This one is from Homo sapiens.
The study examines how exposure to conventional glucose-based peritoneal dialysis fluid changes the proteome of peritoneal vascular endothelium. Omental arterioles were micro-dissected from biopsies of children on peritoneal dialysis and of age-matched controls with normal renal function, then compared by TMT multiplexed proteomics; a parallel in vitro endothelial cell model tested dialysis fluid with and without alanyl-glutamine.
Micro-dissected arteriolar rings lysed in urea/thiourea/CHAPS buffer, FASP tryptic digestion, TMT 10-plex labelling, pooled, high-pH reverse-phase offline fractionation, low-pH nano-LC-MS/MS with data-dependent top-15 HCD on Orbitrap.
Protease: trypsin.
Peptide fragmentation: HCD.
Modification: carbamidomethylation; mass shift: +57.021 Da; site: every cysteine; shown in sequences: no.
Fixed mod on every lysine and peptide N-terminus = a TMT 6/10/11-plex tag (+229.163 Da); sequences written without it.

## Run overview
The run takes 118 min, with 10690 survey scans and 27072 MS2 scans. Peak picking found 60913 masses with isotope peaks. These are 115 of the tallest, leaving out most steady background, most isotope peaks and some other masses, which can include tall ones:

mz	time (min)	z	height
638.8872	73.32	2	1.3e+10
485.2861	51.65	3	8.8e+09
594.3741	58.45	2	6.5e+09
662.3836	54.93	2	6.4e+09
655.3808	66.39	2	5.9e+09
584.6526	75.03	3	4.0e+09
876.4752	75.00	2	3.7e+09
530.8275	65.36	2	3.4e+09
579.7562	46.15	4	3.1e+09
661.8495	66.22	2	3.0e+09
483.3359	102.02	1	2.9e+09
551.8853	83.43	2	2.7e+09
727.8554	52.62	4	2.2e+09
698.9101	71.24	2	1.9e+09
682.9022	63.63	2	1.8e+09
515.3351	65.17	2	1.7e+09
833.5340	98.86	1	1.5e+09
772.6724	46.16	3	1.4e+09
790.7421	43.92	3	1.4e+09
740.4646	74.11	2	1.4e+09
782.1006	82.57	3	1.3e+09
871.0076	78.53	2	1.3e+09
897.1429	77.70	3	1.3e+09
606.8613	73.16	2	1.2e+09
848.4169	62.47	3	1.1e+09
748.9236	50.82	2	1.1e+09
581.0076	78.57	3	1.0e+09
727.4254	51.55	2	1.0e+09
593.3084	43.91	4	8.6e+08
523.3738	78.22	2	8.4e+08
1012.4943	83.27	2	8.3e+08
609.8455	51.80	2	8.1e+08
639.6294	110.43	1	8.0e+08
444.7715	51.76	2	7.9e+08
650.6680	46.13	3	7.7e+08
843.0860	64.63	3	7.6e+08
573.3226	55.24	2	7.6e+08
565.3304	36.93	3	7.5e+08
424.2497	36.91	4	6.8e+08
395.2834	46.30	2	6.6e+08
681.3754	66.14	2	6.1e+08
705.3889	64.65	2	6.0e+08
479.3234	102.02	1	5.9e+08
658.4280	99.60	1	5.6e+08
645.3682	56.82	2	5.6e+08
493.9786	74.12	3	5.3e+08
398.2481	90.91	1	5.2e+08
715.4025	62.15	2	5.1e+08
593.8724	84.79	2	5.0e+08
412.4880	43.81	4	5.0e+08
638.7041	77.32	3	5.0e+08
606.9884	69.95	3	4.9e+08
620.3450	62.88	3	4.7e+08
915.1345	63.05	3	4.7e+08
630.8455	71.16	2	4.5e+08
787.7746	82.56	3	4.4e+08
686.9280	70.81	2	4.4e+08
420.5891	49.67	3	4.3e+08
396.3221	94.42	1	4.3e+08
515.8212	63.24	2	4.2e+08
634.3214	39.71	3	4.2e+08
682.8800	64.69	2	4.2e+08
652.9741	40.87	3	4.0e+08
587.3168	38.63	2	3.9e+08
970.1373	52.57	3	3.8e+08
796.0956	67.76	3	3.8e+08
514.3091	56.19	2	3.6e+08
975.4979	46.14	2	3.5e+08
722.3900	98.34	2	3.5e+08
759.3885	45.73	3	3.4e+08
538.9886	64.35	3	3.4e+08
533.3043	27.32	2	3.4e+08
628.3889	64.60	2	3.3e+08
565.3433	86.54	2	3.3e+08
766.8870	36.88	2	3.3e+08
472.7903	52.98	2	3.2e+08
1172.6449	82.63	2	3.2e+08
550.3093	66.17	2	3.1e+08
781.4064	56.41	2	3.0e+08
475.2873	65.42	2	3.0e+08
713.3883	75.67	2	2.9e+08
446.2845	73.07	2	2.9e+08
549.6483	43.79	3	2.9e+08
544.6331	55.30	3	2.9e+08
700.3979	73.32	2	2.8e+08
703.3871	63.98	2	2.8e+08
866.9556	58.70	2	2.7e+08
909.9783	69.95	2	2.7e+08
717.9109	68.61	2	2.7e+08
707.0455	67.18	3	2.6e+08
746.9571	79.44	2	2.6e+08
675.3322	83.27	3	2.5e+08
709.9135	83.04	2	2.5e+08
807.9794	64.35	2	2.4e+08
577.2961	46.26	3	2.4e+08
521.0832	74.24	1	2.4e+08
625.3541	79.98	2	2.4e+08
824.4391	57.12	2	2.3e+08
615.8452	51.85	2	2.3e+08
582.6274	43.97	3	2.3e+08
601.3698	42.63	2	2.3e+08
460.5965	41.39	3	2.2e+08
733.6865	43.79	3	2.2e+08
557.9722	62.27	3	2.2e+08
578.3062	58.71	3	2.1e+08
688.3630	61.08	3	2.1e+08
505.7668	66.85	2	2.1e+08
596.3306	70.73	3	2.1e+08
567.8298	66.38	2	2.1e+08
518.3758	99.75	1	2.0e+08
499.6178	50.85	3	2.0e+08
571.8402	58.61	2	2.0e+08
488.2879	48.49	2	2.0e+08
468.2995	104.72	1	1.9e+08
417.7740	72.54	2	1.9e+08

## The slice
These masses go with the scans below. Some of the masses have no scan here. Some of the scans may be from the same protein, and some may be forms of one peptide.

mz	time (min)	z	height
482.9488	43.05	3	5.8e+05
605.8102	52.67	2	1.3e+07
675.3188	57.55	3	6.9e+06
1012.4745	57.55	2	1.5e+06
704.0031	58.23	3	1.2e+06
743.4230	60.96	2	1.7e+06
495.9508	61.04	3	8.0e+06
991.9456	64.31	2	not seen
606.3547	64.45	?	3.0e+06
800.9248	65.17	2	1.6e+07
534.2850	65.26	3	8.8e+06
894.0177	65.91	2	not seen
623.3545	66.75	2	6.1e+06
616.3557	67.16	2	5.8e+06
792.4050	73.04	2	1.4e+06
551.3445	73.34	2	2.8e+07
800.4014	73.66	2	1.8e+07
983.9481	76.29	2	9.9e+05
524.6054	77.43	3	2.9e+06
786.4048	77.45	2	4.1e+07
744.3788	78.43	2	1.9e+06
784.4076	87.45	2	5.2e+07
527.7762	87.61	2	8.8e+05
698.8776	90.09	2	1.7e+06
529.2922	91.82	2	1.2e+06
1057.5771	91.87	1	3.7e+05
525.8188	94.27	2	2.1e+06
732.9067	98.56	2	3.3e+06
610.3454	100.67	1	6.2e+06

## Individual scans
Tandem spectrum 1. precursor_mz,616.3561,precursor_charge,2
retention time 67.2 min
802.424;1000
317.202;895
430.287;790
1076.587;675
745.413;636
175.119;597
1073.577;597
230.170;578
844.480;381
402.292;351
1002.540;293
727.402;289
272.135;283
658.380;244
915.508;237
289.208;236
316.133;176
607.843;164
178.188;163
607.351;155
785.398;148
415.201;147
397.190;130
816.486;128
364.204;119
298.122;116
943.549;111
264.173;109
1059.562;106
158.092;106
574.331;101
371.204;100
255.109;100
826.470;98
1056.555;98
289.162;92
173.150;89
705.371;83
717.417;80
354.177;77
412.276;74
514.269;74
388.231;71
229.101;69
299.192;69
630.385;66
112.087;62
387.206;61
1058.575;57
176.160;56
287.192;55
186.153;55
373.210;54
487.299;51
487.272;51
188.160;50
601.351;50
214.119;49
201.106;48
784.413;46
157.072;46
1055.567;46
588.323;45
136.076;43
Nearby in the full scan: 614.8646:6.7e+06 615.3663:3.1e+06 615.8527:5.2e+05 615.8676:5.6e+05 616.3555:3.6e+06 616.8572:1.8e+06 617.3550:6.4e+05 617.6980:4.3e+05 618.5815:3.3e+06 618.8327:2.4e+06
Proposed sequence: SLPMSVVNR (prob. 99%)
Peak annotations: y1 = 175.119, y2 = 289.162, y3 = 388.231, y4 = 487.299, y5 = 574.331, y6 = 705.371, y7 = 802.424, y8 = 915.508, b1 = 317.202, b2 = 430.287, b4 = 658.380, b5 = 745.413, b6 = 844.480, b7 = 943.549, y1-17 = 158.092, y2-17 = 272.135, y3-17 = 371.204, y7-18 = 784.413, y7-17 = 785.398, b2-18 = 412.276, b5-18 = 727.402, b6-18 = 826.470, a1 = 289.208, a2 = 402.292, a4 = 630.385, a5 = 717.417, a6 = 816.486, precursor-18^2+ = 607.351, precursor-17^2+ = 607.843, internal PM-28 = 201.106, internal VN = 214.119, internal PM = 229.101, internal PMS-18 = 298.122, internal PMS = 316.133, internal PMSV = 415.201, internal PMSVV = 514.269, imm. R-17 = 112.087, cleaved tag = 230.170

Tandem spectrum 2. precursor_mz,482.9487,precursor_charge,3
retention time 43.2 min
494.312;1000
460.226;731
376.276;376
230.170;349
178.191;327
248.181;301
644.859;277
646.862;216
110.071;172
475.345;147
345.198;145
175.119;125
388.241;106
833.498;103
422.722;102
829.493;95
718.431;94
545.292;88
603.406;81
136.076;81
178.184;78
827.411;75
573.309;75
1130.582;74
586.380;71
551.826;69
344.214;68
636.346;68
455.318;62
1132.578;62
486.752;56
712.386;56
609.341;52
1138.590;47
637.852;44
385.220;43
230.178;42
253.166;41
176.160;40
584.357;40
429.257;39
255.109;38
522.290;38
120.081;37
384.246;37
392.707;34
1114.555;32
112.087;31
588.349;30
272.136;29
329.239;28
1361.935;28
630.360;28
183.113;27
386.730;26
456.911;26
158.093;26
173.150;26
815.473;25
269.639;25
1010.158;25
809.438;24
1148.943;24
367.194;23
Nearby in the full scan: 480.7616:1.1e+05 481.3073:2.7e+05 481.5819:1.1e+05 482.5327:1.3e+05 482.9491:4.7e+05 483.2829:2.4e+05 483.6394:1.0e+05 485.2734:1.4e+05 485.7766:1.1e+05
Proposed sequence: DDIRDQVK (prob. 99%)
Peak annotations: y1 = 376.276, y2 = 475.345, y3 = 603.406, y4 = 718.431, y6^2+ = 494.312, y7^2+ = 551.826, b1 = 345.198, b2 = 460.226, b3 = 573.309, b5^2+ = 422.722, b6^2+ = 486.752, y3-17 = 586.380, y5-17^2+ = 429.257, b4-17 = 712.386, b5-17 = 827.411, internal RD = 272.136, internal DIR = 385.220, imm. R-17 = 112.087, cleaved tag = 230.170

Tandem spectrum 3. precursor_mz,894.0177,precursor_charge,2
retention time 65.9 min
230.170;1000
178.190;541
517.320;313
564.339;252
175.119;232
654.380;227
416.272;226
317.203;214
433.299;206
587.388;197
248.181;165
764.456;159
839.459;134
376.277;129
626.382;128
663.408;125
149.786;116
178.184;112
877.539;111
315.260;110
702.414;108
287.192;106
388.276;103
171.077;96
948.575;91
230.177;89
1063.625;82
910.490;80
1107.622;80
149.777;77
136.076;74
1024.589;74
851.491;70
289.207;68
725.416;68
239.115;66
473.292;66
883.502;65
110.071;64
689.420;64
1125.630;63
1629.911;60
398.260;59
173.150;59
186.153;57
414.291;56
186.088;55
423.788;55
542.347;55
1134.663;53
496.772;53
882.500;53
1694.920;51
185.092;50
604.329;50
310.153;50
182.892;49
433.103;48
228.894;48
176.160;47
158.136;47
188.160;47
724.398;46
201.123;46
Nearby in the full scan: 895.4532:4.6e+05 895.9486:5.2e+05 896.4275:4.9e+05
Proposed sequence: SVTHANALTVMGK (prob. 99%)
Peak annotations: y1 = 376.277, y2 = 433.299, y3 = 564.339, y4 = 663.408, y5 = 764.456, y6 = 877.539, y7 = 948.575, b1 = 317.203, b2 = 416.272, b3 = 517.320, b4 = 654.380, b5 = 725.416, b6 = 839.459, b7 = 910.490, b2-18 = 398.260, a1 = 289.207, a2 = 388.276, a4 = 626.382, a7 = 882.500, internal THA = 310.153, imm. H = 110.071, cleaved tag = 230.170

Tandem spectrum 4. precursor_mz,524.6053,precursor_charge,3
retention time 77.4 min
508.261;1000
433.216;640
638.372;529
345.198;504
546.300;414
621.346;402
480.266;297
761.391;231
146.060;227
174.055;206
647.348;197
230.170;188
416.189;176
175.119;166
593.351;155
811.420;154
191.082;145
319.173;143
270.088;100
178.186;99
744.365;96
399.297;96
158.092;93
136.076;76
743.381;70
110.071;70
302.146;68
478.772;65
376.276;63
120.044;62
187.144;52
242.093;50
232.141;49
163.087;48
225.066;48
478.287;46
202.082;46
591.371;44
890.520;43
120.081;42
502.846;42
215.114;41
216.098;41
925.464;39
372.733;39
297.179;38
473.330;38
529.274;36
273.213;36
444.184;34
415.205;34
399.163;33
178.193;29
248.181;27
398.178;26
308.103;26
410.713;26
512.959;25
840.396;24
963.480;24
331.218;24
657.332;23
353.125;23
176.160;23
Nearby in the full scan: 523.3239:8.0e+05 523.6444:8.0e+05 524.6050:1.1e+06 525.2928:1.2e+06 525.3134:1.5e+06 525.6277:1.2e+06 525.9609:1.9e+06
Proposed sequence: DYIW[Trp->Kynurenin]NTLNSGR (prob. 90%)
Peak annotations: y1 = 175.119, y2 = 232.141, y3 = 319.173, y4 = 433.216, y5 = 546.300, y6 = 647.348, y7 = 761.391, b1 = 345.198, b2 = 508.261, b3 = 621.346, b4 = 811.420, b5 = 925.464, y1-17 = 158.092, y2-17 = 215.114, y3-17 = 302.146, y4-18 = 415.205, y4-17 = 416.189, y5-17 = 529.274, y7-18 = 743.381, y7-17 = 744.365, a2 = 480.266, a3 = 593.351, internal NS = 202.082, internal NT = 216.098, imm. Y = 136.076, cleaved tag = 230.170

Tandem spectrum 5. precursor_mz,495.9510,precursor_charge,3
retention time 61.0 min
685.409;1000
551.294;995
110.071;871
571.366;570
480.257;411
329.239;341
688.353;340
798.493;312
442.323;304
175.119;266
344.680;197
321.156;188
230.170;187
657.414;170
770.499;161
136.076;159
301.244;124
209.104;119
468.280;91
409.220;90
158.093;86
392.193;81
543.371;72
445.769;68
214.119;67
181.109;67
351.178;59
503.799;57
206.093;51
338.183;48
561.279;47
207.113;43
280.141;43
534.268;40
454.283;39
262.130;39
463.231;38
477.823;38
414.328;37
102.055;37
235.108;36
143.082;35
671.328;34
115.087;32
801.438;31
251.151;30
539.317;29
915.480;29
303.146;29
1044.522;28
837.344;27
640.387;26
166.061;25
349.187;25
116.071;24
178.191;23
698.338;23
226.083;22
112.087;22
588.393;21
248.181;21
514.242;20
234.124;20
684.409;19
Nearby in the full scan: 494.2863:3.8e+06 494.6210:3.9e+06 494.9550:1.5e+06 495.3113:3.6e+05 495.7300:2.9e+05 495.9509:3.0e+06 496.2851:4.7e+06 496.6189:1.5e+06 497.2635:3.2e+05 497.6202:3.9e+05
Proposed sequence: VIENLHAAAYR (prob. 99%)
Peak annotations: y1 = 175.119, y2 = 338.183, y3 = 409.220, y4 = 480.257, y5 = 551.294, y6 = 688.353, y6^2+ = 344.680, y7 = 801.438, y8 = 915.480, y9 = 1044.522, b1 = 329.239, b2 = 442.323, b3 = 571.366, b4 = 685.409, b5 = 798.493, b6^2+ = 468.280, b7^2+ = 503.799, b8^2+ = 539.317, y1-17 = 158.093, y2-17 = 321.156, y3-17 = 392.193, y4-17 = 463.231, y5-17 = 534.268, y6-17 = 671.328, a1 = 301.244, a2 = 414.328, a3 = 543.371, a4 = 657.414, a5 = 770.499, internal AA-28 = 115.087, internal AA = 143.082, internal HA-28 = 181.109, internal AY-28 = 207.113, internal HA = 209.104, internal AAA = 214.119, internal AY = 235.108, internal LH = 251.151, internal HAA = 280.141, internal HAAA = 351.178, imm. E = 102.055, imm. H = 110.071, imm. R-17 = 112.087, imm. Y = 136.076, cleaved tag = 230.170

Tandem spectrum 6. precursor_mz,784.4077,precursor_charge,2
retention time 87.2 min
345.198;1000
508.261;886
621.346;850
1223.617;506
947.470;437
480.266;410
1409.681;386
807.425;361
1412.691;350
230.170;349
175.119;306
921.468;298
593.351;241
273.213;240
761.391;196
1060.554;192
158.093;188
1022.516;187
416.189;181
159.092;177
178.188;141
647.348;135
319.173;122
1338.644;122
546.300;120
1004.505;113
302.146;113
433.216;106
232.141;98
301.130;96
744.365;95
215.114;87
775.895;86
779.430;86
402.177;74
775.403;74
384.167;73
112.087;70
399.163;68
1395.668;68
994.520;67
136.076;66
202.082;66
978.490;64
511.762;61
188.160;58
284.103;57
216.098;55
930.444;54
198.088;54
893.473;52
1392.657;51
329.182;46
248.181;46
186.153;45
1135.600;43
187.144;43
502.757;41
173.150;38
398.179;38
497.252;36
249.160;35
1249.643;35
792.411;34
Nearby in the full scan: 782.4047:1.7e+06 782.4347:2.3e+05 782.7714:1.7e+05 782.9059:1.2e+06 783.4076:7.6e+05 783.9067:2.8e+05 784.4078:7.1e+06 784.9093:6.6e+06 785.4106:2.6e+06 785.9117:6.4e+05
Against scan 4, the neutral mass is about 3.99 Da lighter. Shared peaks include scan 4's b3, y1, y2, y3, y4, y5, y6 and y7. Shifted by that mass: scan 4's b4 to 807.425, b5 to 921.468.
Proposed sequence: DYIWNTLNSGR (prob. 99%)
Peak annotations: y1 = 175.119, y2 = 232.141, y3 = 319.173, y4 = 433.216, y5 = 546.300, y6 = 647.348, y7 = 761.391, y8 = 947.470, y9 = 1060.554, y10 = 1223.617, b1 = 345.198, b2 = 508.261, b3 = 621.346, b4 = 807.425, b5 = 921.468, b6 = 1022.516, b7 = 1135.600, b8 = 1249.643, y1-17 = 158.093, y2-17 = 215.114, y3-17 = 302.146, y4-17 = 416.189, y7-17 = 744.365, y8-17 = 930.444, b6-18 = 1004.505, a2 = 480.266, a3 = 593.351, a4 = 779.430, a5 = 893.473, a6 = 994.520, precursor-18^2+ = 775.403, precursor-17^2+ = 775.895, internal NT-18 = 198.088, internal NS = 202.082, internal NT = 216.098, internal WN = 301.130, internal NTL = 329.182, internal WNT-18 = 384.167, internal WNT = 402.177, imm. R-17 = 112.087, imm. Y = 136.076, imm. W = 159.092, cleaved tag = 230.170

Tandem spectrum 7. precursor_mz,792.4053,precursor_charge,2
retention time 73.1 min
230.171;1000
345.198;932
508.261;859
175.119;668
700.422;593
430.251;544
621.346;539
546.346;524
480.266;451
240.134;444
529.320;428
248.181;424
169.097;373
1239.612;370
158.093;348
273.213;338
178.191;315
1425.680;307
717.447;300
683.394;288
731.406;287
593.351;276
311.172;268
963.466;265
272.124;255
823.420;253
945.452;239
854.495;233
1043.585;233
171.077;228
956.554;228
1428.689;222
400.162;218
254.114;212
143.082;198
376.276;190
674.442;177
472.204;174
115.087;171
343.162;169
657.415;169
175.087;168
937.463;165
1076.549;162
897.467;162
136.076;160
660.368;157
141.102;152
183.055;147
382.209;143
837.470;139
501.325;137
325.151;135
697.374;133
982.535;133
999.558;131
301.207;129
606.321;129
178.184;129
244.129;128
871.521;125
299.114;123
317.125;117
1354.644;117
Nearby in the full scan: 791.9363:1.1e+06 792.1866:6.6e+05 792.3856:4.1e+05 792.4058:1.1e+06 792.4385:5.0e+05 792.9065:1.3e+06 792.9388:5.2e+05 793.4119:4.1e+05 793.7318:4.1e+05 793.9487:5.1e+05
Relative to scan 6, this peptide measures about 16.00 Da heavier. Shared peaks include scan 6's b1, b2, b3 and y1. Moved by the same mass: that scan's b4 to 823.420, b5 to 937.463, y8 to 963.466, y9 to 1076.549, y10 to 1239.612.
Proposed sequence: DYIW[Oxidation]NTLNSGR (prob. 90%)
Peak annotations: y1 = 175.119, y8 = 963.466, y9 = 1076.549, y10 = 1239.612, b1 = 345.198, b2 = 508.261, b3 = 621.346, b4 = 823.420, b5 = 937.463, y1-17 = 158.093, y8-18 = 945.452, a2 = 480.266, a3 = 593.351, imm. Y = 136.076, cleaved tag = 230.171

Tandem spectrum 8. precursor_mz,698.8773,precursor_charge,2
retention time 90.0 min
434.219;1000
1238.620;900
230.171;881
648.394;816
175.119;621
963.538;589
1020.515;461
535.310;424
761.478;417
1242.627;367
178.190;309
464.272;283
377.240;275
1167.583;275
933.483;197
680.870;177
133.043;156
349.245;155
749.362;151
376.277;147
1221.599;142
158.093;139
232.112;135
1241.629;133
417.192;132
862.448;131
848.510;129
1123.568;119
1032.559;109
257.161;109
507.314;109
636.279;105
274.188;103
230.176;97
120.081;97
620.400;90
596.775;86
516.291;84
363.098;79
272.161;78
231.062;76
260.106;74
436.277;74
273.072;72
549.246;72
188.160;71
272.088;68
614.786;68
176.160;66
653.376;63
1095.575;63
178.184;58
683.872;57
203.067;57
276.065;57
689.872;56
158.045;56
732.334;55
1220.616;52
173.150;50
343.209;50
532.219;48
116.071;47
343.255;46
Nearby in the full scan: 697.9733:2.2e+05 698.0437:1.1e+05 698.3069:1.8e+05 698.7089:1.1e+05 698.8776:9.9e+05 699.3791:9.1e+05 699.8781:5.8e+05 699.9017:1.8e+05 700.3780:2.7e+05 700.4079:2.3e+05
Proposed sequence: FSALLSDCVR (prob. 99%)
Peak annotations: y1 = 175.119, y2 = 274.188, y3 = 434.219, y4 = 549.246, y5 = 636.279, y6 = 749.362, y7 = 862.448, y8 = 933.483, y9 = 1020.515, b1 = 377.240, b2 = 464.272, b3 = 535.310, b4 = 648.394, b5 = 761.478, b6 = 848.510, b7 = 963.538, b8 = 1123.568, y1-17 = 158.093, y2-17 = 257.161, y3-17 = 417.192, y4-17 = 532.219, y6-17 = 732.334, a1 = 349.245, a2 = 436.277, a3 = 507.314, a4 = 620.400, a8 = 1095.575, precursor-18^2+ = 689.872, internal SD = 203.067, internal CV-28 = 232.112, internal CV = 260.106, internal SAL = 272.161, internal DC = 276.065, internal SDC = 363.098, imm. F = 120.081, imm. C(cam) = 133.043, cleaved tag = 230.171

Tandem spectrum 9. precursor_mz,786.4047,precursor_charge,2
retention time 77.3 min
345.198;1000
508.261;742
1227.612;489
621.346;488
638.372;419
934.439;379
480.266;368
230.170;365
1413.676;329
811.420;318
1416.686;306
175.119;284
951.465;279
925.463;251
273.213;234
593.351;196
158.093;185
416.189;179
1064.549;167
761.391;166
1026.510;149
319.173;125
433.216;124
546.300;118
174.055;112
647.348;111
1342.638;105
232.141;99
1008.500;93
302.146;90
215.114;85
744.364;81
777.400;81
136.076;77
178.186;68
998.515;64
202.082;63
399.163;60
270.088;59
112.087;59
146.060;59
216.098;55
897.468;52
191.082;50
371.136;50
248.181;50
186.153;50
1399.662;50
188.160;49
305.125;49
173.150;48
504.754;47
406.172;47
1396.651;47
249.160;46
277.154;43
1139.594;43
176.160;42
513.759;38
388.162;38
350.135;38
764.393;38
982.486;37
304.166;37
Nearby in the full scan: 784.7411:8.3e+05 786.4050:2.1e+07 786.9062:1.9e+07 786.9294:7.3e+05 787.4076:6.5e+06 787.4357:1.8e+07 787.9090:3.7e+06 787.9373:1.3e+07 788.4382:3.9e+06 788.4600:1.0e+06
Same neutral mass as scan 4, at another charge and at about the same time. Shared peaks include scan 4's b5, y1, y2, y3, y4, y5, y6 and y7.
Proposed sequence: DYIW[Trp->Kynurenin]NTLNSGR (prob. 90%)
Peak annotations: y1 = 175.119, y2 = 232.141, y3 = 319.173, y4 = 433.216, y5 = 546.300, y6 = 647.348, y7 = 761.391, y8 = 951.465, y9 = 1064.549, y10 = 1227.612, b1 = 345.198, b2 = 508.261, b3 = 621.346, b4 = 811.420, b5 = 925.463, b6 = 1026.510, b7 = 1139.594, y1-17 = 158.093, y2-17 = 215.114, y3-17 = 302.146, y4-17 = 416.189, y7-17 = 744.364, y8-17 = 934.439, b6-18 = 1008.500, a2 = 480.266, a3 = 593.351, a5 = 897.468, a6 = 998.515, precursor-18^2+ = 777.400, internal NS = 202.082, internal NT = 216.098, internal YI-28 = 249.160, internal YI = 277.154, internal IW[Trp->Kynurenin] = 304.166, internal W[Trp->Kynurenin]N = 305.125, internal W[Trp->Kynurenin]NT-18 = 388.162, internal W[Trp->Kynurenin]NT = 406.172, imm. R-17 = 112.087, imm. Y = 136.076, cleaved tag = 230.170

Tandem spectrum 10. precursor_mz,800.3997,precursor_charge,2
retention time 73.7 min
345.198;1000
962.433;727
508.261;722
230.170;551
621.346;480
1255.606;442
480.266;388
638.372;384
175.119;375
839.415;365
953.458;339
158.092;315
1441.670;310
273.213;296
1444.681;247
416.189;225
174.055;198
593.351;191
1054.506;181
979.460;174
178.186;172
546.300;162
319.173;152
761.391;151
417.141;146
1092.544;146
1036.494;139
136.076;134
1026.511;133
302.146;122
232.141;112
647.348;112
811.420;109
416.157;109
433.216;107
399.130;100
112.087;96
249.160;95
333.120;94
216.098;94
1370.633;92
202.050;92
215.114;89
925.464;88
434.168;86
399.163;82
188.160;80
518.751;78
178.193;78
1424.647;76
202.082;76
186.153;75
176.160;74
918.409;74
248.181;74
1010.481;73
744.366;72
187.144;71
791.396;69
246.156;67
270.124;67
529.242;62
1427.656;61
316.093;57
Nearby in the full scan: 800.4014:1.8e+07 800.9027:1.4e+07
Against scan 6, the neutral mass is about 31.98 Da heavier. The peaks in common include that scan's b3, y1, y2, y3, y4, y5, y6 and y7. Moved by the same mass: that scan's b4 to 839.415, b5 to 953.458, b6 to 1054.506, y8 to 979.460, y9 to 1092.544.
Proposed sequence: DYIW[Dioxidation]NTLNSGR (prob. 90%)
Peak annotations: y1 = 175.119, y2 = 232.141, y3 = 319.173, y4 = 433.216, y5 = 546.300, y6 = 647.348, y7 = 761.391, y8 = 979.460, y9 = 1092.544, y10 = 1255.606, b1 = 345.198, b2 = 508.261, b3 = 621.346, b4 = 839.415, b5 = 953.458, b6 = 1054.506, y1-17 = 158.092, y2-17 = 215.114, y3-17 = 302.146, y4-17 = 416.189, y7-17 = 744.366, y8-17 = 962.433, b6-18 = 1036.494, a2 = 480.266, a3 = 593.351, a4 = 811.420, a5 = 925.464, a6 = 1026.511, precursor-18^2+ = 791.396, internal NS = 202.082, internal NT = 216.098, internal W[Dioxidation]N = 333.120, internal W[Dioxidation]NT-18 = 416.157, internal W[Dioxidation]NT = 434.168, imm. R-17 = 112.087, imm. Y = 136.076, cleaved tag = 230.170

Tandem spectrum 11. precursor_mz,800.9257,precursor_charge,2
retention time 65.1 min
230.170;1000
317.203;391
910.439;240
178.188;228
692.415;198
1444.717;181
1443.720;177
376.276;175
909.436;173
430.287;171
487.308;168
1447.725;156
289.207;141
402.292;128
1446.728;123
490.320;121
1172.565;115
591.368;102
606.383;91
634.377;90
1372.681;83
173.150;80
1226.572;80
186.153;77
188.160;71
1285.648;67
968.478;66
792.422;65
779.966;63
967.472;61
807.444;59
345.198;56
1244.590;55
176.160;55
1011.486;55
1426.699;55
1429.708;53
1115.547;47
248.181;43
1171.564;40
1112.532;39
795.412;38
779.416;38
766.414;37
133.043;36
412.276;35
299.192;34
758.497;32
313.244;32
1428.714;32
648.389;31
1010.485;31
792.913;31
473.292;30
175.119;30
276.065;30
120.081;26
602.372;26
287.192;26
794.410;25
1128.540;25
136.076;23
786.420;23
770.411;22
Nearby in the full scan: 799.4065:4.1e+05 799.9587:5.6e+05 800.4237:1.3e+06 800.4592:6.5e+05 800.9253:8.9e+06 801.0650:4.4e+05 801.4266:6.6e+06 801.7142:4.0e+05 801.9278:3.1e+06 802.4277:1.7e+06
Proposed sequence: SLGFCDTTNK (prob. 99%)
Peak annotations: y1 = 376.276, y2 = 490.320, y3 = 591.368, y4 = 692.415, y5 = 807.444, y6 = 967.472, y8 = 1171.564, b1 = 317.203, b2 = 430.287, b3 = 487.308, b4 = 634.377, b5 = 794.410, b6 = 909.436, b7 = 1010.485, y2-17 = 473.292, b2-18 = 412.276, a1 = 289.207, a2 = 402.292, a4 = 606.383, a5 = 766.414, imm. F = 120.081, imm. C(cam) = 133.043, cleaved tag = 230.170, y6 isotope = 968.478

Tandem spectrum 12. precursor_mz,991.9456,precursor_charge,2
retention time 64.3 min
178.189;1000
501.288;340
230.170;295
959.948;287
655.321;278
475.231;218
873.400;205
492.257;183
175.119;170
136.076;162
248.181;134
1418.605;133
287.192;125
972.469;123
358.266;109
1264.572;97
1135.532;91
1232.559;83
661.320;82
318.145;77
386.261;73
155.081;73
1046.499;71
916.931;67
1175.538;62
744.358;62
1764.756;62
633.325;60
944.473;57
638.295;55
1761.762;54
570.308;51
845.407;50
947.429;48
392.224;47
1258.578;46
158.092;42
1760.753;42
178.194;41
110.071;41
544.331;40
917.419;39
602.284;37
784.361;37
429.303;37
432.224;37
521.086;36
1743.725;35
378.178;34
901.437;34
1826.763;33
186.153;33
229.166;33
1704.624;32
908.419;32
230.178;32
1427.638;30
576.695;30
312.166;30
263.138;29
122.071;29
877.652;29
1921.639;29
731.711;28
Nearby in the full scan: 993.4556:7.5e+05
Proposed sequence: GVDCM[Oxidation]EVYEYPGYR (prob. 99%)
Peak annotations: y1 = 175.119, y4 = 492.257, y5 = 655.321, y6 = 784.361, y7 = 947.429, y8 = 1046.499, y9 = 1175.538, b1 = 287.192, b2 = 386.261, b3 = 501.288, b4 = 661.320, y1-17 = 158.092, y3-17 = 378.178, y4-17 = 475.231, y5-17 = 638.295, y10-64 = 1258.578, y11-64 = 1418.605, b5-64 = 744.358, b6-64 = 873.400, b7-64 = 972.469, b8-64 = 1135.532, b9-64 = 1264.572, b10-64 = 1427.638, a2 = 358.266, a4 = 633.325, precursor-64^2+ = 959.948, internal YPG = 318.145, imm. Y = 136.076, cleaved tag = 230.170

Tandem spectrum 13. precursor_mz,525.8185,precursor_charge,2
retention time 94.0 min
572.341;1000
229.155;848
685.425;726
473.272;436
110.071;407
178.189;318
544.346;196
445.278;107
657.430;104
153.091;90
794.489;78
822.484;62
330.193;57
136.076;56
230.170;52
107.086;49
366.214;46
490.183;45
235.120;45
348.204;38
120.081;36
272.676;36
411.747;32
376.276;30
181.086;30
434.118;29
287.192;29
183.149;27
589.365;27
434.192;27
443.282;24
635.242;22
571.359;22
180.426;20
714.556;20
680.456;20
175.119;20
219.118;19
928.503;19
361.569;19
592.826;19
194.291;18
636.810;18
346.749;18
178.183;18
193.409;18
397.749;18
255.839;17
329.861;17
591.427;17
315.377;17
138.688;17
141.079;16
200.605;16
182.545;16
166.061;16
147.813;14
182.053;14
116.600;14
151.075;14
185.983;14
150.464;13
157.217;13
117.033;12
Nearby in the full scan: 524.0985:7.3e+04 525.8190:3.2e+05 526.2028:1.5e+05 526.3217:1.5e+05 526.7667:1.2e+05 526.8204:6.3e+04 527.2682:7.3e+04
Proposed sequence: GWVIHPL (prob. 85%)
Peak annotations: y2 = 229.155, y3 = 366.214, b1 = 287.192, b2 = 473.272, b3 = 572.341, b4 = 685.425, b5 = 822.484, b5^2+ = 411.747, y3-18 = 348.204, a2 = 445.278, a3 = 544.346, a4 = 657.430, a5 = 794.489, internal HP = 235.120, imm. H = 110.071, cleaved tag = 230.170

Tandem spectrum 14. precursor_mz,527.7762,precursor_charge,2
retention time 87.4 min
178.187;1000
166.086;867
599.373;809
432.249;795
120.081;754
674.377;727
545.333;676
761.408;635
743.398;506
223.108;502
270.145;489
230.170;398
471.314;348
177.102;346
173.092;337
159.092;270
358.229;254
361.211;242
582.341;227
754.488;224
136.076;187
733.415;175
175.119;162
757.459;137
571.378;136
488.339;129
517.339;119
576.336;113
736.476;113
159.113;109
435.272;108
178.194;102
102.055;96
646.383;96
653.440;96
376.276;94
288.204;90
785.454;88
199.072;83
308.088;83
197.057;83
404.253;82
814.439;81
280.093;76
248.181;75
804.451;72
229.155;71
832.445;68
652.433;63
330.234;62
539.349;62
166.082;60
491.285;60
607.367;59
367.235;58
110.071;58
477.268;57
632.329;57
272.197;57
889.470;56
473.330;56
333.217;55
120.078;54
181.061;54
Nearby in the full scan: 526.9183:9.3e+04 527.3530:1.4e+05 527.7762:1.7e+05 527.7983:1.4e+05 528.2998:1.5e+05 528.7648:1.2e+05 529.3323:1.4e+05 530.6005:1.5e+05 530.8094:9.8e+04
Proposed sequence: MAIESAGF (prob. 99%)
Peak annotations: y1 = 166.086, y2 = 223.108, b1 = 361.211, b2 = 432.249, b3 = 545.333, b4 = 674.377, b5 = 761.408, b6 = 832.445, b7 = 889.470, b5-18 = 743.398, b6-18 = 814.439, a1 = 333.217, a2 = 404.253, a3 = 517.339, a4 = 646.383, a5 = 733.415, a6 = 804.451, imm. E = 102.055, imm. F = 120.081, cleaved tag = 230.170

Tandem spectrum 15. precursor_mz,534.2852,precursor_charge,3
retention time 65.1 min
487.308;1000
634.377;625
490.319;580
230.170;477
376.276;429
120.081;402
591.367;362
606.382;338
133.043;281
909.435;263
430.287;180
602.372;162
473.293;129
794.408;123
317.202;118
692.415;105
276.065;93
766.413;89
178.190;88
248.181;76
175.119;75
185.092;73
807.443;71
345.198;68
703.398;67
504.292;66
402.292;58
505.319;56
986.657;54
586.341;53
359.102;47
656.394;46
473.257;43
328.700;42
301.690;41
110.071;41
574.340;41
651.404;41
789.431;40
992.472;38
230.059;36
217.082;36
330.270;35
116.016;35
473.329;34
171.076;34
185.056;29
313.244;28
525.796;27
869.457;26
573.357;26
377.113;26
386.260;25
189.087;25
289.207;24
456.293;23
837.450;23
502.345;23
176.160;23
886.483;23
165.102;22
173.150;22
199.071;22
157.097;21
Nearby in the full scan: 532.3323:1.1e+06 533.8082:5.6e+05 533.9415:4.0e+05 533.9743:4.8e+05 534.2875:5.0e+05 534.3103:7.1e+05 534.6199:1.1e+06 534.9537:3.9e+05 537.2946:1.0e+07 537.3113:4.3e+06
Same neutral mass as scan 11, in a different charge state and at about the same time. Recurring here: scan 11's b4, b5, b6, y1, y2, y3, y4 and y5.
Proposed sequence: SLGFCDTTNK (prob. 99%)
Peak annotations: y1 = 376.276, y2 = 490.319, y3 = 591.367, y4 = 692.415, y5 = 807.443, b1 = 317.202, b2 = 430.287, b3 = 487.308, b4 = 634.377, b5 = 794.408, b6 = 909.435, y2-17 = 473.293, y3-18 = 573.357, y3-17 = 574.340, y5-18 = 789.431, b7-18 = 992.472, a1 = 289.207, a2 = 402.292, a4 = 606.382, a5 = 766.413, internal DT-28 = 189.087, internal DT-18 = 199.071, internal DT = 217.082, internal CD = 276.065, internal CDT-18 = 359.102, internal CDT = 377.113, imm. F = 120.081, imm. C(cam) = 133.043, cleaved tag = 230.170

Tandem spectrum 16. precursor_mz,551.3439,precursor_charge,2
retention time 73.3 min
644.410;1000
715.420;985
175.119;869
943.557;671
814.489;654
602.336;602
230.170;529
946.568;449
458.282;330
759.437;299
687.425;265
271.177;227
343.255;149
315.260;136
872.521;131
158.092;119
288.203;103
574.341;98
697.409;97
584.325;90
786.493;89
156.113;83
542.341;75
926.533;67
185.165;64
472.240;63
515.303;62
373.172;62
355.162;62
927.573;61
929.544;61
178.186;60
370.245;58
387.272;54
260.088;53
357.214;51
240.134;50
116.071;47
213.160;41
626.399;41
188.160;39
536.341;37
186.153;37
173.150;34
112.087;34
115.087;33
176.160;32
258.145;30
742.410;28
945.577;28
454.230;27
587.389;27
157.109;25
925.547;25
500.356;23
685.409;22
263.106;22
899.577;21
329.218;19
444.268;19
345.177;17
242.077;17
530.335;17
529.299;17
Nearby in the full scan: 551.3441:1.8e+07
Proposed sequence: IDGSLVIR (prob. 99%)
Peak annotations: y1 = 175.119, y2 = 288.203, y3 = 387.272, y4 = 500.356, y5 = 587.389, y6 = 644.410, y7 = 759.437, b1 = 343.255, b2 = 458.282, b3 = 515.303, b4 = 602.336, b5 = 715.420, b6 = 814.489, b7 = 927.573, y1-18 = 157.109, y1-17 = 158.092, y2-17 = 271.177, y3-17 = 370.245, y6-18 = 626.399, y7-17 = 742.410, b4-18 = 584.325, b5-18 = 697.409, a1 = 315.260, a4 = 574.341, a5 = 687.425, a6 = 786.493, a7 = 899.577, precursor-18^2+ = 542.341, internal LV-28 = 185.165, internal LV = 213.160, internal GSL-18 = 240.134, internal DGS-18 = 242.077, internal GSL = 258.145, internal DGS = 260.088, internal GSLV = 357.214, internal DGSL = 373.172, imm. R-17 = 112.087, cleaved tag = 230.170

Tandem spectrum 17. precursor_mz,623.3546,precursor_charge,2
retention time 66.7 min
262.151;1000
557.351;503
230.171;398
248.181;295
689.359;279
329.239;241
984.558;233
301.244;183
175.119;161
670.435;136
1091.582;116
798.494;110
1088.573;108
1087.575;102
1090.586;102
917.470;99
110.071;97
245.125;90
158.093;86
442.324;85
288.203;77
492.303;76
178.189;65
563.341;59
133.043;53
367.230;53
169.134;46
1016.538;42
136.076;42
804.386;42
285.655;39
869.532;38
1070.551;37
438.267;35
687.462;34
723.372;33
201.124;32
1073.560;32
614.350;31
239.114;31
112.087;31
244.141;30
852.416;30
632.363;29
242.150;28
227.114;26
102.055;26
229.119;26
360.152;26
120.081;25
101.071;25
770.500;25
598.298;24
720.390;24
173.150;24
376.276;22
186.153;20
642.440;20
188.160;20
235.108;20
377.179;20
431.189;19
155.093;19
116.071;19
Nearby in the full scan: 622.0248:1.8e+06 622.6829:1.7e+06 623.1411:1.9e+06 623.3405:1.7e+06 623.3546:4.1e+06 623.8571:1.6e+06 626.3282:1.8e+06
Proposed sequence: VLDLQADSR (prob. 99%)
Peak annotations: y1 = 175.119, y2 = 262.151, y3 = 377.179, y6 = 689.359, y7 = 804.386, y8 = 917.470, b1 = 329.239, b2 = 442.324, b3 = 557.351, b4 = 670.435, b5 = 798.494, b6 = 869.532, b7 = 984.558, y1-17 = 158.093, y2-18 = 244.141, y2-17 = 245.125, y3-17 = 360.152, y4-17 = 431.189, a1 = 301.244, a4 = 642.440, a5 = 770.500, precursor-18^2+ = 614.350, internal LD-28 = 201.124, internal LD = 229.119, internal LQ = 242.150, imm. Q = 101.071, imm. R-17 = 112.087, cleaved tag = 230.171

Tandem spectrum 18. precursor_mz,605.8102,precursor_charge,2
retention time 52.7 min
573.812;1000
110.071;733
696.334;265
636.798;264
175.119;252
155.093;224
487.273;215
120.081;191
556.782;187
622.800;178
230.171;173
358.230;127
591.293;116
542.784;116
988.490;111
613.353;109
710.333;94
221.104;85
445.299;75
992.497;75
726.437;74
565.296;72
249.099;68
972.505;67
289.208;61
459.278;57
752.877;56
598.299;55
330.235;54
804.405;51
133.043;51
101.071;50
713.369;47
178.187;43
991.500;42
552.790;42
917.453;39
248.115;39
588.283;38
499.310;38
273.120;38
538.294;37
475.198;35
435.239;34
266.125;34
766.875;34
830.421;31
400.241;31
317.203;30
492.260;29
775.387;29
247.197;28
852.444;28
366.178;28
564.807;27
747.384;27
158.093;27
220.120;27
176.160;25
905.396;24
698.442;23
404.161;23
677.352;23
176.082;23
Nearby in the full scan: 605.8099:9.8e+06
Proposed sequence: SM[Oxidation]VNLMDR (prob. 90%)
Peak annotations: y1 = 175.119, y6 = 747.384, b1 = 317.203, b4 = 677.352, y1-17 = 158.093, y2-17 = 273.120, y3-17 = 404.161, y7-64 = 830.421, b2-64 = 400.241, b3-64 = 499.310, b4-64 = 613.353, b5-64 = 726.437, b7-64 = 972.505, a1 = 289.208, precursor-64^2+ = 573.812, cleaved tag = 230.171

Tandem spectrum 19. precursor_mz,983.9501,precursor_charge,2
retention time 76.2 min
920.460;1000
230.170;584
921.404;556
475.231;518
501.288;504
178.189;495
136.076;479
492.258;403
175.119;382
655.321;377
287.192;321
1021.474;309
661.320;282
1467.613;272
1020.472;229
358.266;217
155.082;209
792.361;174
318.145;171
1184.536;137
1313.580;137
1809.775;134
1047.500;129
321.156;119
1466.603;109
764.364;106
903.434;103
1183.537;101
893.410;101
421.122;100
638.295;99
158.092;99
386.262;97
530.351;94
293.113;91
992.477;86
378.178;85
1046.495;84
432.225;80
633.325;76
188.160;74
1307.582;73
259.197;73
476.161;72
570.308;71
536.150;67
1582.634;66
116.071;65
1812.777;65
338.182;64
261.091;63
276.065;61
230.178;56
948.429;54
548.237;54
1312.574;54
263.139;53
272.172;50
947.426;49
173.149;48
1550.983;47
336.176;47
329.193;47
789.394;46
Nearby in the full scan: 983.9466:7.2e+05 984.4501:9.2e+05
Compared with scan 12, the neutral mass is about 15.99 Da lighter. Shared peaks include scan 12's b2, b3, b4, y1, y4, y5, y7 and y8.
Proposed sequence: GVDCMEVYEYPGYR (prob. 99%)
Peak annotations: y1 = 175.119, y2 = 338.182, y4 = 492.258, y5 = 655.321, y7 = 947.426, y8 = 1046.495, y11 = 1466.603, b1 = 287.192, b2 = 386.262, b3 = 501.288, b4 = 661.320, b5 = 792.361, b6 = 921.404, b7 = 1020.472, b8 = 1183.537, b9 = 1312.574, y1-17 = 158.092, y2-17 = 321.156, y3-17 = 378.178, y4-17 = 475.231, y5-17 = 638.295, a1 = 259.197, a2 = 358.266, a4 = 633.325, a5 = 764.364, a6 = 893.410, a7 = 992.477, internal PG = 155.082, internal ME = 261.091, internal VY = 263.139, internal DC = 276.065, internal YE = 293.113, internal YPG = 318.145, internal CME = 421.122, internal DCME = 536.150, imm. Y = 136.076, cleaved tag = 230.170, y7 isotope = 948.429, b8 isotope = 1184.536

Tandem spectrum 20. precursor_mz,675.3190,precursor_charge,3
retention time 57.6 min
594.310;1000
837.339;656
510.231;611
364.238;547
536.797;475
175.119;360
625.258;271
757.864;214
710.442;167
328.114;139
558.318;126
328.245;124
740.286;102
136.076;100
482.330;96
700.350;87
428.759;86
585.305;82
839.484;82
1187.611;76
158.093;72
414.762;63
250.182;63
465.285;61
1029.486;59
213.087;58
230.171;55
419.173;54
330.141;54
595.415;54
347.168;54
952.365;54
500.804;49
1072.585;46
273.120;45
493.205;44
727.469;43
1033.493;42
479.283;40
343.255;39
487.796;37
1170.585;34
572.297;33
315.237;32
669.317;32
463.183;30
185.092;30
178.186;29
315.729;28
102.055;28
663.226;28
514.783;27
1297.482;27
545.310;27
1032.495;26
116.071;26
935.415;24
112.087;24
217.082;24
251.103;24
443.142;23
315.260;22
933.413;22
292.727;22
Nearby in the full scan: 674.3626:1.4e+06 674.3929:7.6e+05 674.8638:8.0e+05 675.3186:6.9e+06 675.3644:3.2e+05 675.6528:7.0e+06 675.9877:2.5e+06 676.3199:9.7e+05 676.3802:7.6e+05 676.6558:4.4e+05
Proposed sequence: IRLDETDDPDDYGDR (prob. 99%)
Peak annotations: y1 = 175.119, y3 = 347.168, y4 = 510.231, y5 = 625.258, y6 = 740.286, y7 = 837.339, y7^2+ = 419.173, y8 = 952.365, y11 = 1297.482, b1 = 343.255, b2^2+ = 250.182, b4 = 727.469, b4^2+ = 364.238, b5^2+ = 428.759, b6^2+ = 479.283, b7 = 1072.585, b7^2+ = 536.797, b8 = 1187.611, b8^2+ = 594.310, b10^2+ = 700.350, b11^2+ = 757.864, y1-17 = 158.093, y2-17 = 273.120, y3-17 = 330.141, y4-17 = 493.205, b2-17 = 482.330, b3-17 = 595.415, b4-17 = 710.442, b5-17 = 839.484, b8-17 = 1170.585, b8-18^2+ = 585.305, a1 = 315.260, precursor-18^3+ = 669.317, internal DP-28 = 185.092, internal DP = 213.087, internal TD = 217.082, internal DDP = 328.114, internal DDPD = 443.142, internal PDDYGD = 663.226, imm. E = 102.055, imm. R-17 = 112.087, imm. Y = 136.076, cleaved tag = 230.171

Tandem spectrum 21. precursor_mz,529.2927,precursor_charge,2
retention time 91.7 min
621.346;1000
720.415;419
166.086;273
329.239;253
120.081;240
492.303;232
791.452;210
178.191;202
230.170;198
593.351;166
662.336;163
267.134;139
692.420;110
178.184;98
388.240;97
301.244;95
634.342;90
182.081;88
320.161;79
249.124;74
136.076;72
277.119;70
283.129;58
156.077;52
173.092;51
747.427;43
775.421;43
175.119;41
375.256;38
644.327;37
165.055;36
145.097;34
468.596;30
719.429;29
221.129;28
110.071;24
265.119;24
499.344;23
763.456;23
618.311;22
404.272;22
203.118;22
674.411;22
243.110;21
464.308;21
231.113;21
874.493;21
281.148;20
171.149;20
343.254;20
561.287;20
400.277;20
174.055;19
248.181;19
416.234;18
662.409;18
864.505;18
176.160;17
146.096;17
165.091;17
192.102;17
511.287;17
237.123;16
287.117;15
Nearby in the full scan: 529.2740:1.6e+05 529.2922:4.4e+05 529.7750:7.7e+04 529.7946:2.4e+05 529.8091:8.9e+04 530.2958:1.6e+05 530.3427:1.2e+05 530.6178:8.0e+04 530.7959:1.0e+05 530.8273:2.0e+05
Proposed sequence: VYEVATF (prob. 99%)
Peak annotations: y1 = 166.086, y2 = 267.134, b1 = 329.239, b2 = 492.303, b3 = 621.346, b4 = 720.415, b5 = 791.452, y2-18 = 249.124, y3-18 = 320.161, b6-18 = 874.493, a1 = 301.244, a2 = 464.308, a3 = 593.351, a4 = 692.420, a5 = 763.456, internal AT-28 = 145.097, internal AT = 173.092, imm. F = 120.081, imm. Y = 136.076, cleaved tag = 230.170

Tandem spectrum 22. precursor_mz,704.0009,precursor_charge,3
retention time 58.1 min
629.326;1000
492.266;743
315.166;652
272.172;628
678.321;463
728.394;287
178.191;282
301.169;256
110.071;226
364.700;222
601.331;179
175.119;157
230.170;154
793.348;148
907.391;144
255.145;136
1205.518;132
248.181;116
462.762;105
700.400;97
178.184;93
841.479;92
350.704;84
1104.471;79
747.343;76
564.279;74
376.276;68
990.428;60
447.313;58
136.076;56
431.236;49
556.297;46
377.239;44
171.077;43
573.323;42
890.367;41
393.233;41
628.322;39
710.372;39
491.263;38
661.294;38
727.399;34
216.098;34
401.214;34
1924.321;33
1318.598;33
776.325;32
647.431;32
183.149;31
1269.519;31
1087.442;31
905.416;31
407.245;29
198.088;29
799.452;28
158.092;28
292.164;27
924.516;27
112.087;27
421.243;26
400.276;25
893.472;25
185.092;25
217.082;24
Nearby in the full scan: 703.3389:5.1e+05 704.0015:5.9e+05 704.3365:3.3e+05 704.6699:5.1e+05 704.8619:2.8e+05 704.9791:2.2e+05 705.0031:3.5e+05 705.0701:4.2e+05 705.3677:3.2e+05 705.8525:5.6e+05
Proposed sequence: FDHVITNM[Oxidation]NN[Deamidated]NYEPR (prob. 99%)
Peak annotations: y1 = 175.119, y2 = 272.172, y3 = 401.214, y4 = 564.279, y5 = 678.321, y6 = 793.348, y7 = 907.391, y10 = 1269.519, b1 = 377.239, b2 = 492.266, b3 = 629.326, b3^2+ = 315.166, b4 = 728.394, b4^2+ = 364.700, b5 = 841.479, b5^2+ = 421.243, y1-17 = 158.092, y2-17 = 255.145, y5-17 = 661.294, y6-17 = 776.325, y7-17 = 890.367, y8-64 = 990.428, y9-64 = 1104.471, y10-64 = 1205.518, y11-64 = 1318.598, b6-18 = 924.516, b6-18^2+ = 462.762, a3 = 601.331, a4 = 700.400, internal TN-18 = 198.088, internal TN = 216.098, imm. H = 110.071, imm. R-17 = 112.087, imm. Y = 136.076, cleaved tag = 230.170

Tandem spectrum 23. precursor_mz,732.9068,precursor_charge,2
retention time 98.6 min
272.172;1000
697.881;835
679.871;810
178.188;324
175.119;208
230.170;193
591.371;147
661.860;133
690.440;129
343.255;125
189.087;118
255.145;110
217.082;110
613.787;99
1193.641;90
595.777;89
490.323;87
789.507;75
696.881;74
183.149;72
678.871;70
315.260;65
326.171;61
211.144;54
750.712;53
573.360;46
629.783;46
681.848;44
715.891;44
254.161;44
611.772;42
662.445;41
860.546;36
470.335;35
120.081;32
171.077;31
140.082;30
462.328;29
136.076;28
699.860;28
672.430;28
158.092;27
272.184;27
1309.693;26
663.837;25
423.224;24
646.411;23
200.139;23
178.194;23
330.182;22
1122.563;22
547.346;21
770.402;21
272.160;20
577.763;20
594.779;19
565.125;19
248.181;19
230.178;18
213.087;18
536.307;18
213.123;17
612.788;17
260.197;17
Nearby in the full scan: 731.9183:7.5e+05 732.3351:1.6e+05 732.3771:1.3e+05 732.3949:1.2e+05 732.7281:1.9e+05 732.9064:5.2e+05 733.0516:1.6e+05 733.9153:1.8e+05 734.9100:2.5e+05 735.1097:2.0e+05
Proposed sequence: LFTVVAW[Dioxidation]DPR (prob. 90%)
Peak annotations: y1 = 175.119, y2 = 272.172, y9 = 1122.563, b1 = 343.255, b2 = 490.323, b3 = 591.371, b4 = 690.440, b5 = 789.507, b6 = 860.546, b8 = 1193.641, y1-17 = 158.092, y2-18 = 254.161, y2-17 = 255.145, b3-18 = 573.360, b4-18 = 672.430, a1 = 315.260, a2 = 462.328, a4 = 662.445, imm. F = 120.081, cleaved tag = 230.170

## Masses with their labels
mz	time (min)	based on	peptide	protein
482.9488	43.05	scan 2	DDIRDQVK	THBS3
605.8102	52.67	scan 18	SM[Oxidation]VNLMDR	CAPN1
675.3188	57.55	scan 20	IRLDETDDPDDYGDR	CAPN1
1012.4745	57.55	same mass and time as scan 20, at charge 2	IRLDETDDPDDYGDR	CAPN1
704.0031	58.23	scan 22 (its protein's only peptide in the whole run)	FDHVITNM[Oxidation]NN[Deamidated]NYEPR	C1QB (rests on one peptide)
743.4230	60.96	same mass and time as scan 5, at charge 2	VIENLHAAAYR	UQCRC2
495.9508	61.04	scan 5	VIENLHAAAYR	UQCRC2
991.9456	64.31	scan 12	GVDCM[Oxidation]EVYEYPGYR	THBS3
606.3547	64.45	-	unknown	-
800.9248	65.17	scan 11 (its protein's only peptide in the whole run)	SLGFCDTTNK	C1QA (rests on one peptide)
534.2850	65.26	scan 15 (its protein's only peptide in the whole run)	SLGFCDTTNK	C1QA (rests on one peptide)
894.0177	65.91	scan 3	SVTHANALTVMGK	SLC4A1
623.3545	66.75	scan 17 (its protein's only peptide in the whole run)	VLDLQADSR	ATP13A1 (rests on one peptide)
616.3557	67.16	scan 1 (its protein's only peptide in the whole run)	SLPMSVVNR	FECH (rests on one peptide)
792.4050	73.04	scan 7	DYIW[Oxidation]NTLNSGR	CS
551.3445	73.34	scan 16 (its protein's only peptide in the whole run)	IDGSLVIR	CYB5R1 (rests on one peptide)
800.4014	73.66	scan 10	DYIW[Dioxidation]NTLNSGR	CS
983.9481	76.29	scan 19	GVDCMEVYEYPGYR	THBS3
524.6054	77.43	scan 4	DYIW[Trp->Kynurenin]NTLNSGR	CS
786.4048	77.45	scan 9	DYIW[Trp->Kynurenin]NTLNSGR	CS
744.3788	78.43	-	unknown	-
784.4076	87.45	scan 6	DYIWNTLNSGR	CS
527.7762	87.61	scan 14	MAIESAGF	CAPN1
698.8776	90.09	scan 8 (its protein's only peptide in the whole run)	FSALLSDCVR	NIBAN1 (rests on one peptide)
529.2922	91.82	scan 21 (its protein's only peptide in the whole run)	VYEVATF	NDUFV2 (rests on one peptide)
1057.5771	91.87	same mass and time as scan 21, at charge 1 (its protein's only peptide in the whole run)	VYEVATF	NDUFV2 (rests on one peptide)
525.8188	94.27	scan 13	GWVIHPL	SLC4A1
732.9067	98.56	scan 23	LFTVVAW[Dioxidation]DPR	BPHL
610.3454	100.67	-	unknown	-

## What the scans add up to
- Scans 2, 12 and 19: 2 peptides of Thrombospondin-3 (THBS3, P49746). These scans cover residues 247-254 and 286-299 of its 956 residues.
- Scans 3 and 13: 2 peptides of Band 3 anion transport protein (SLC4A1, P02730). These scans cover residues 647-653 and 731-743 of its 911 residues.
- Scans 14, 18 and 20: 3 peptides of Calpain-1 catalytic subunit (CAPN1, P07384). These scans cover residues 399-413, 592-599 and 642-649 of its 714 residues.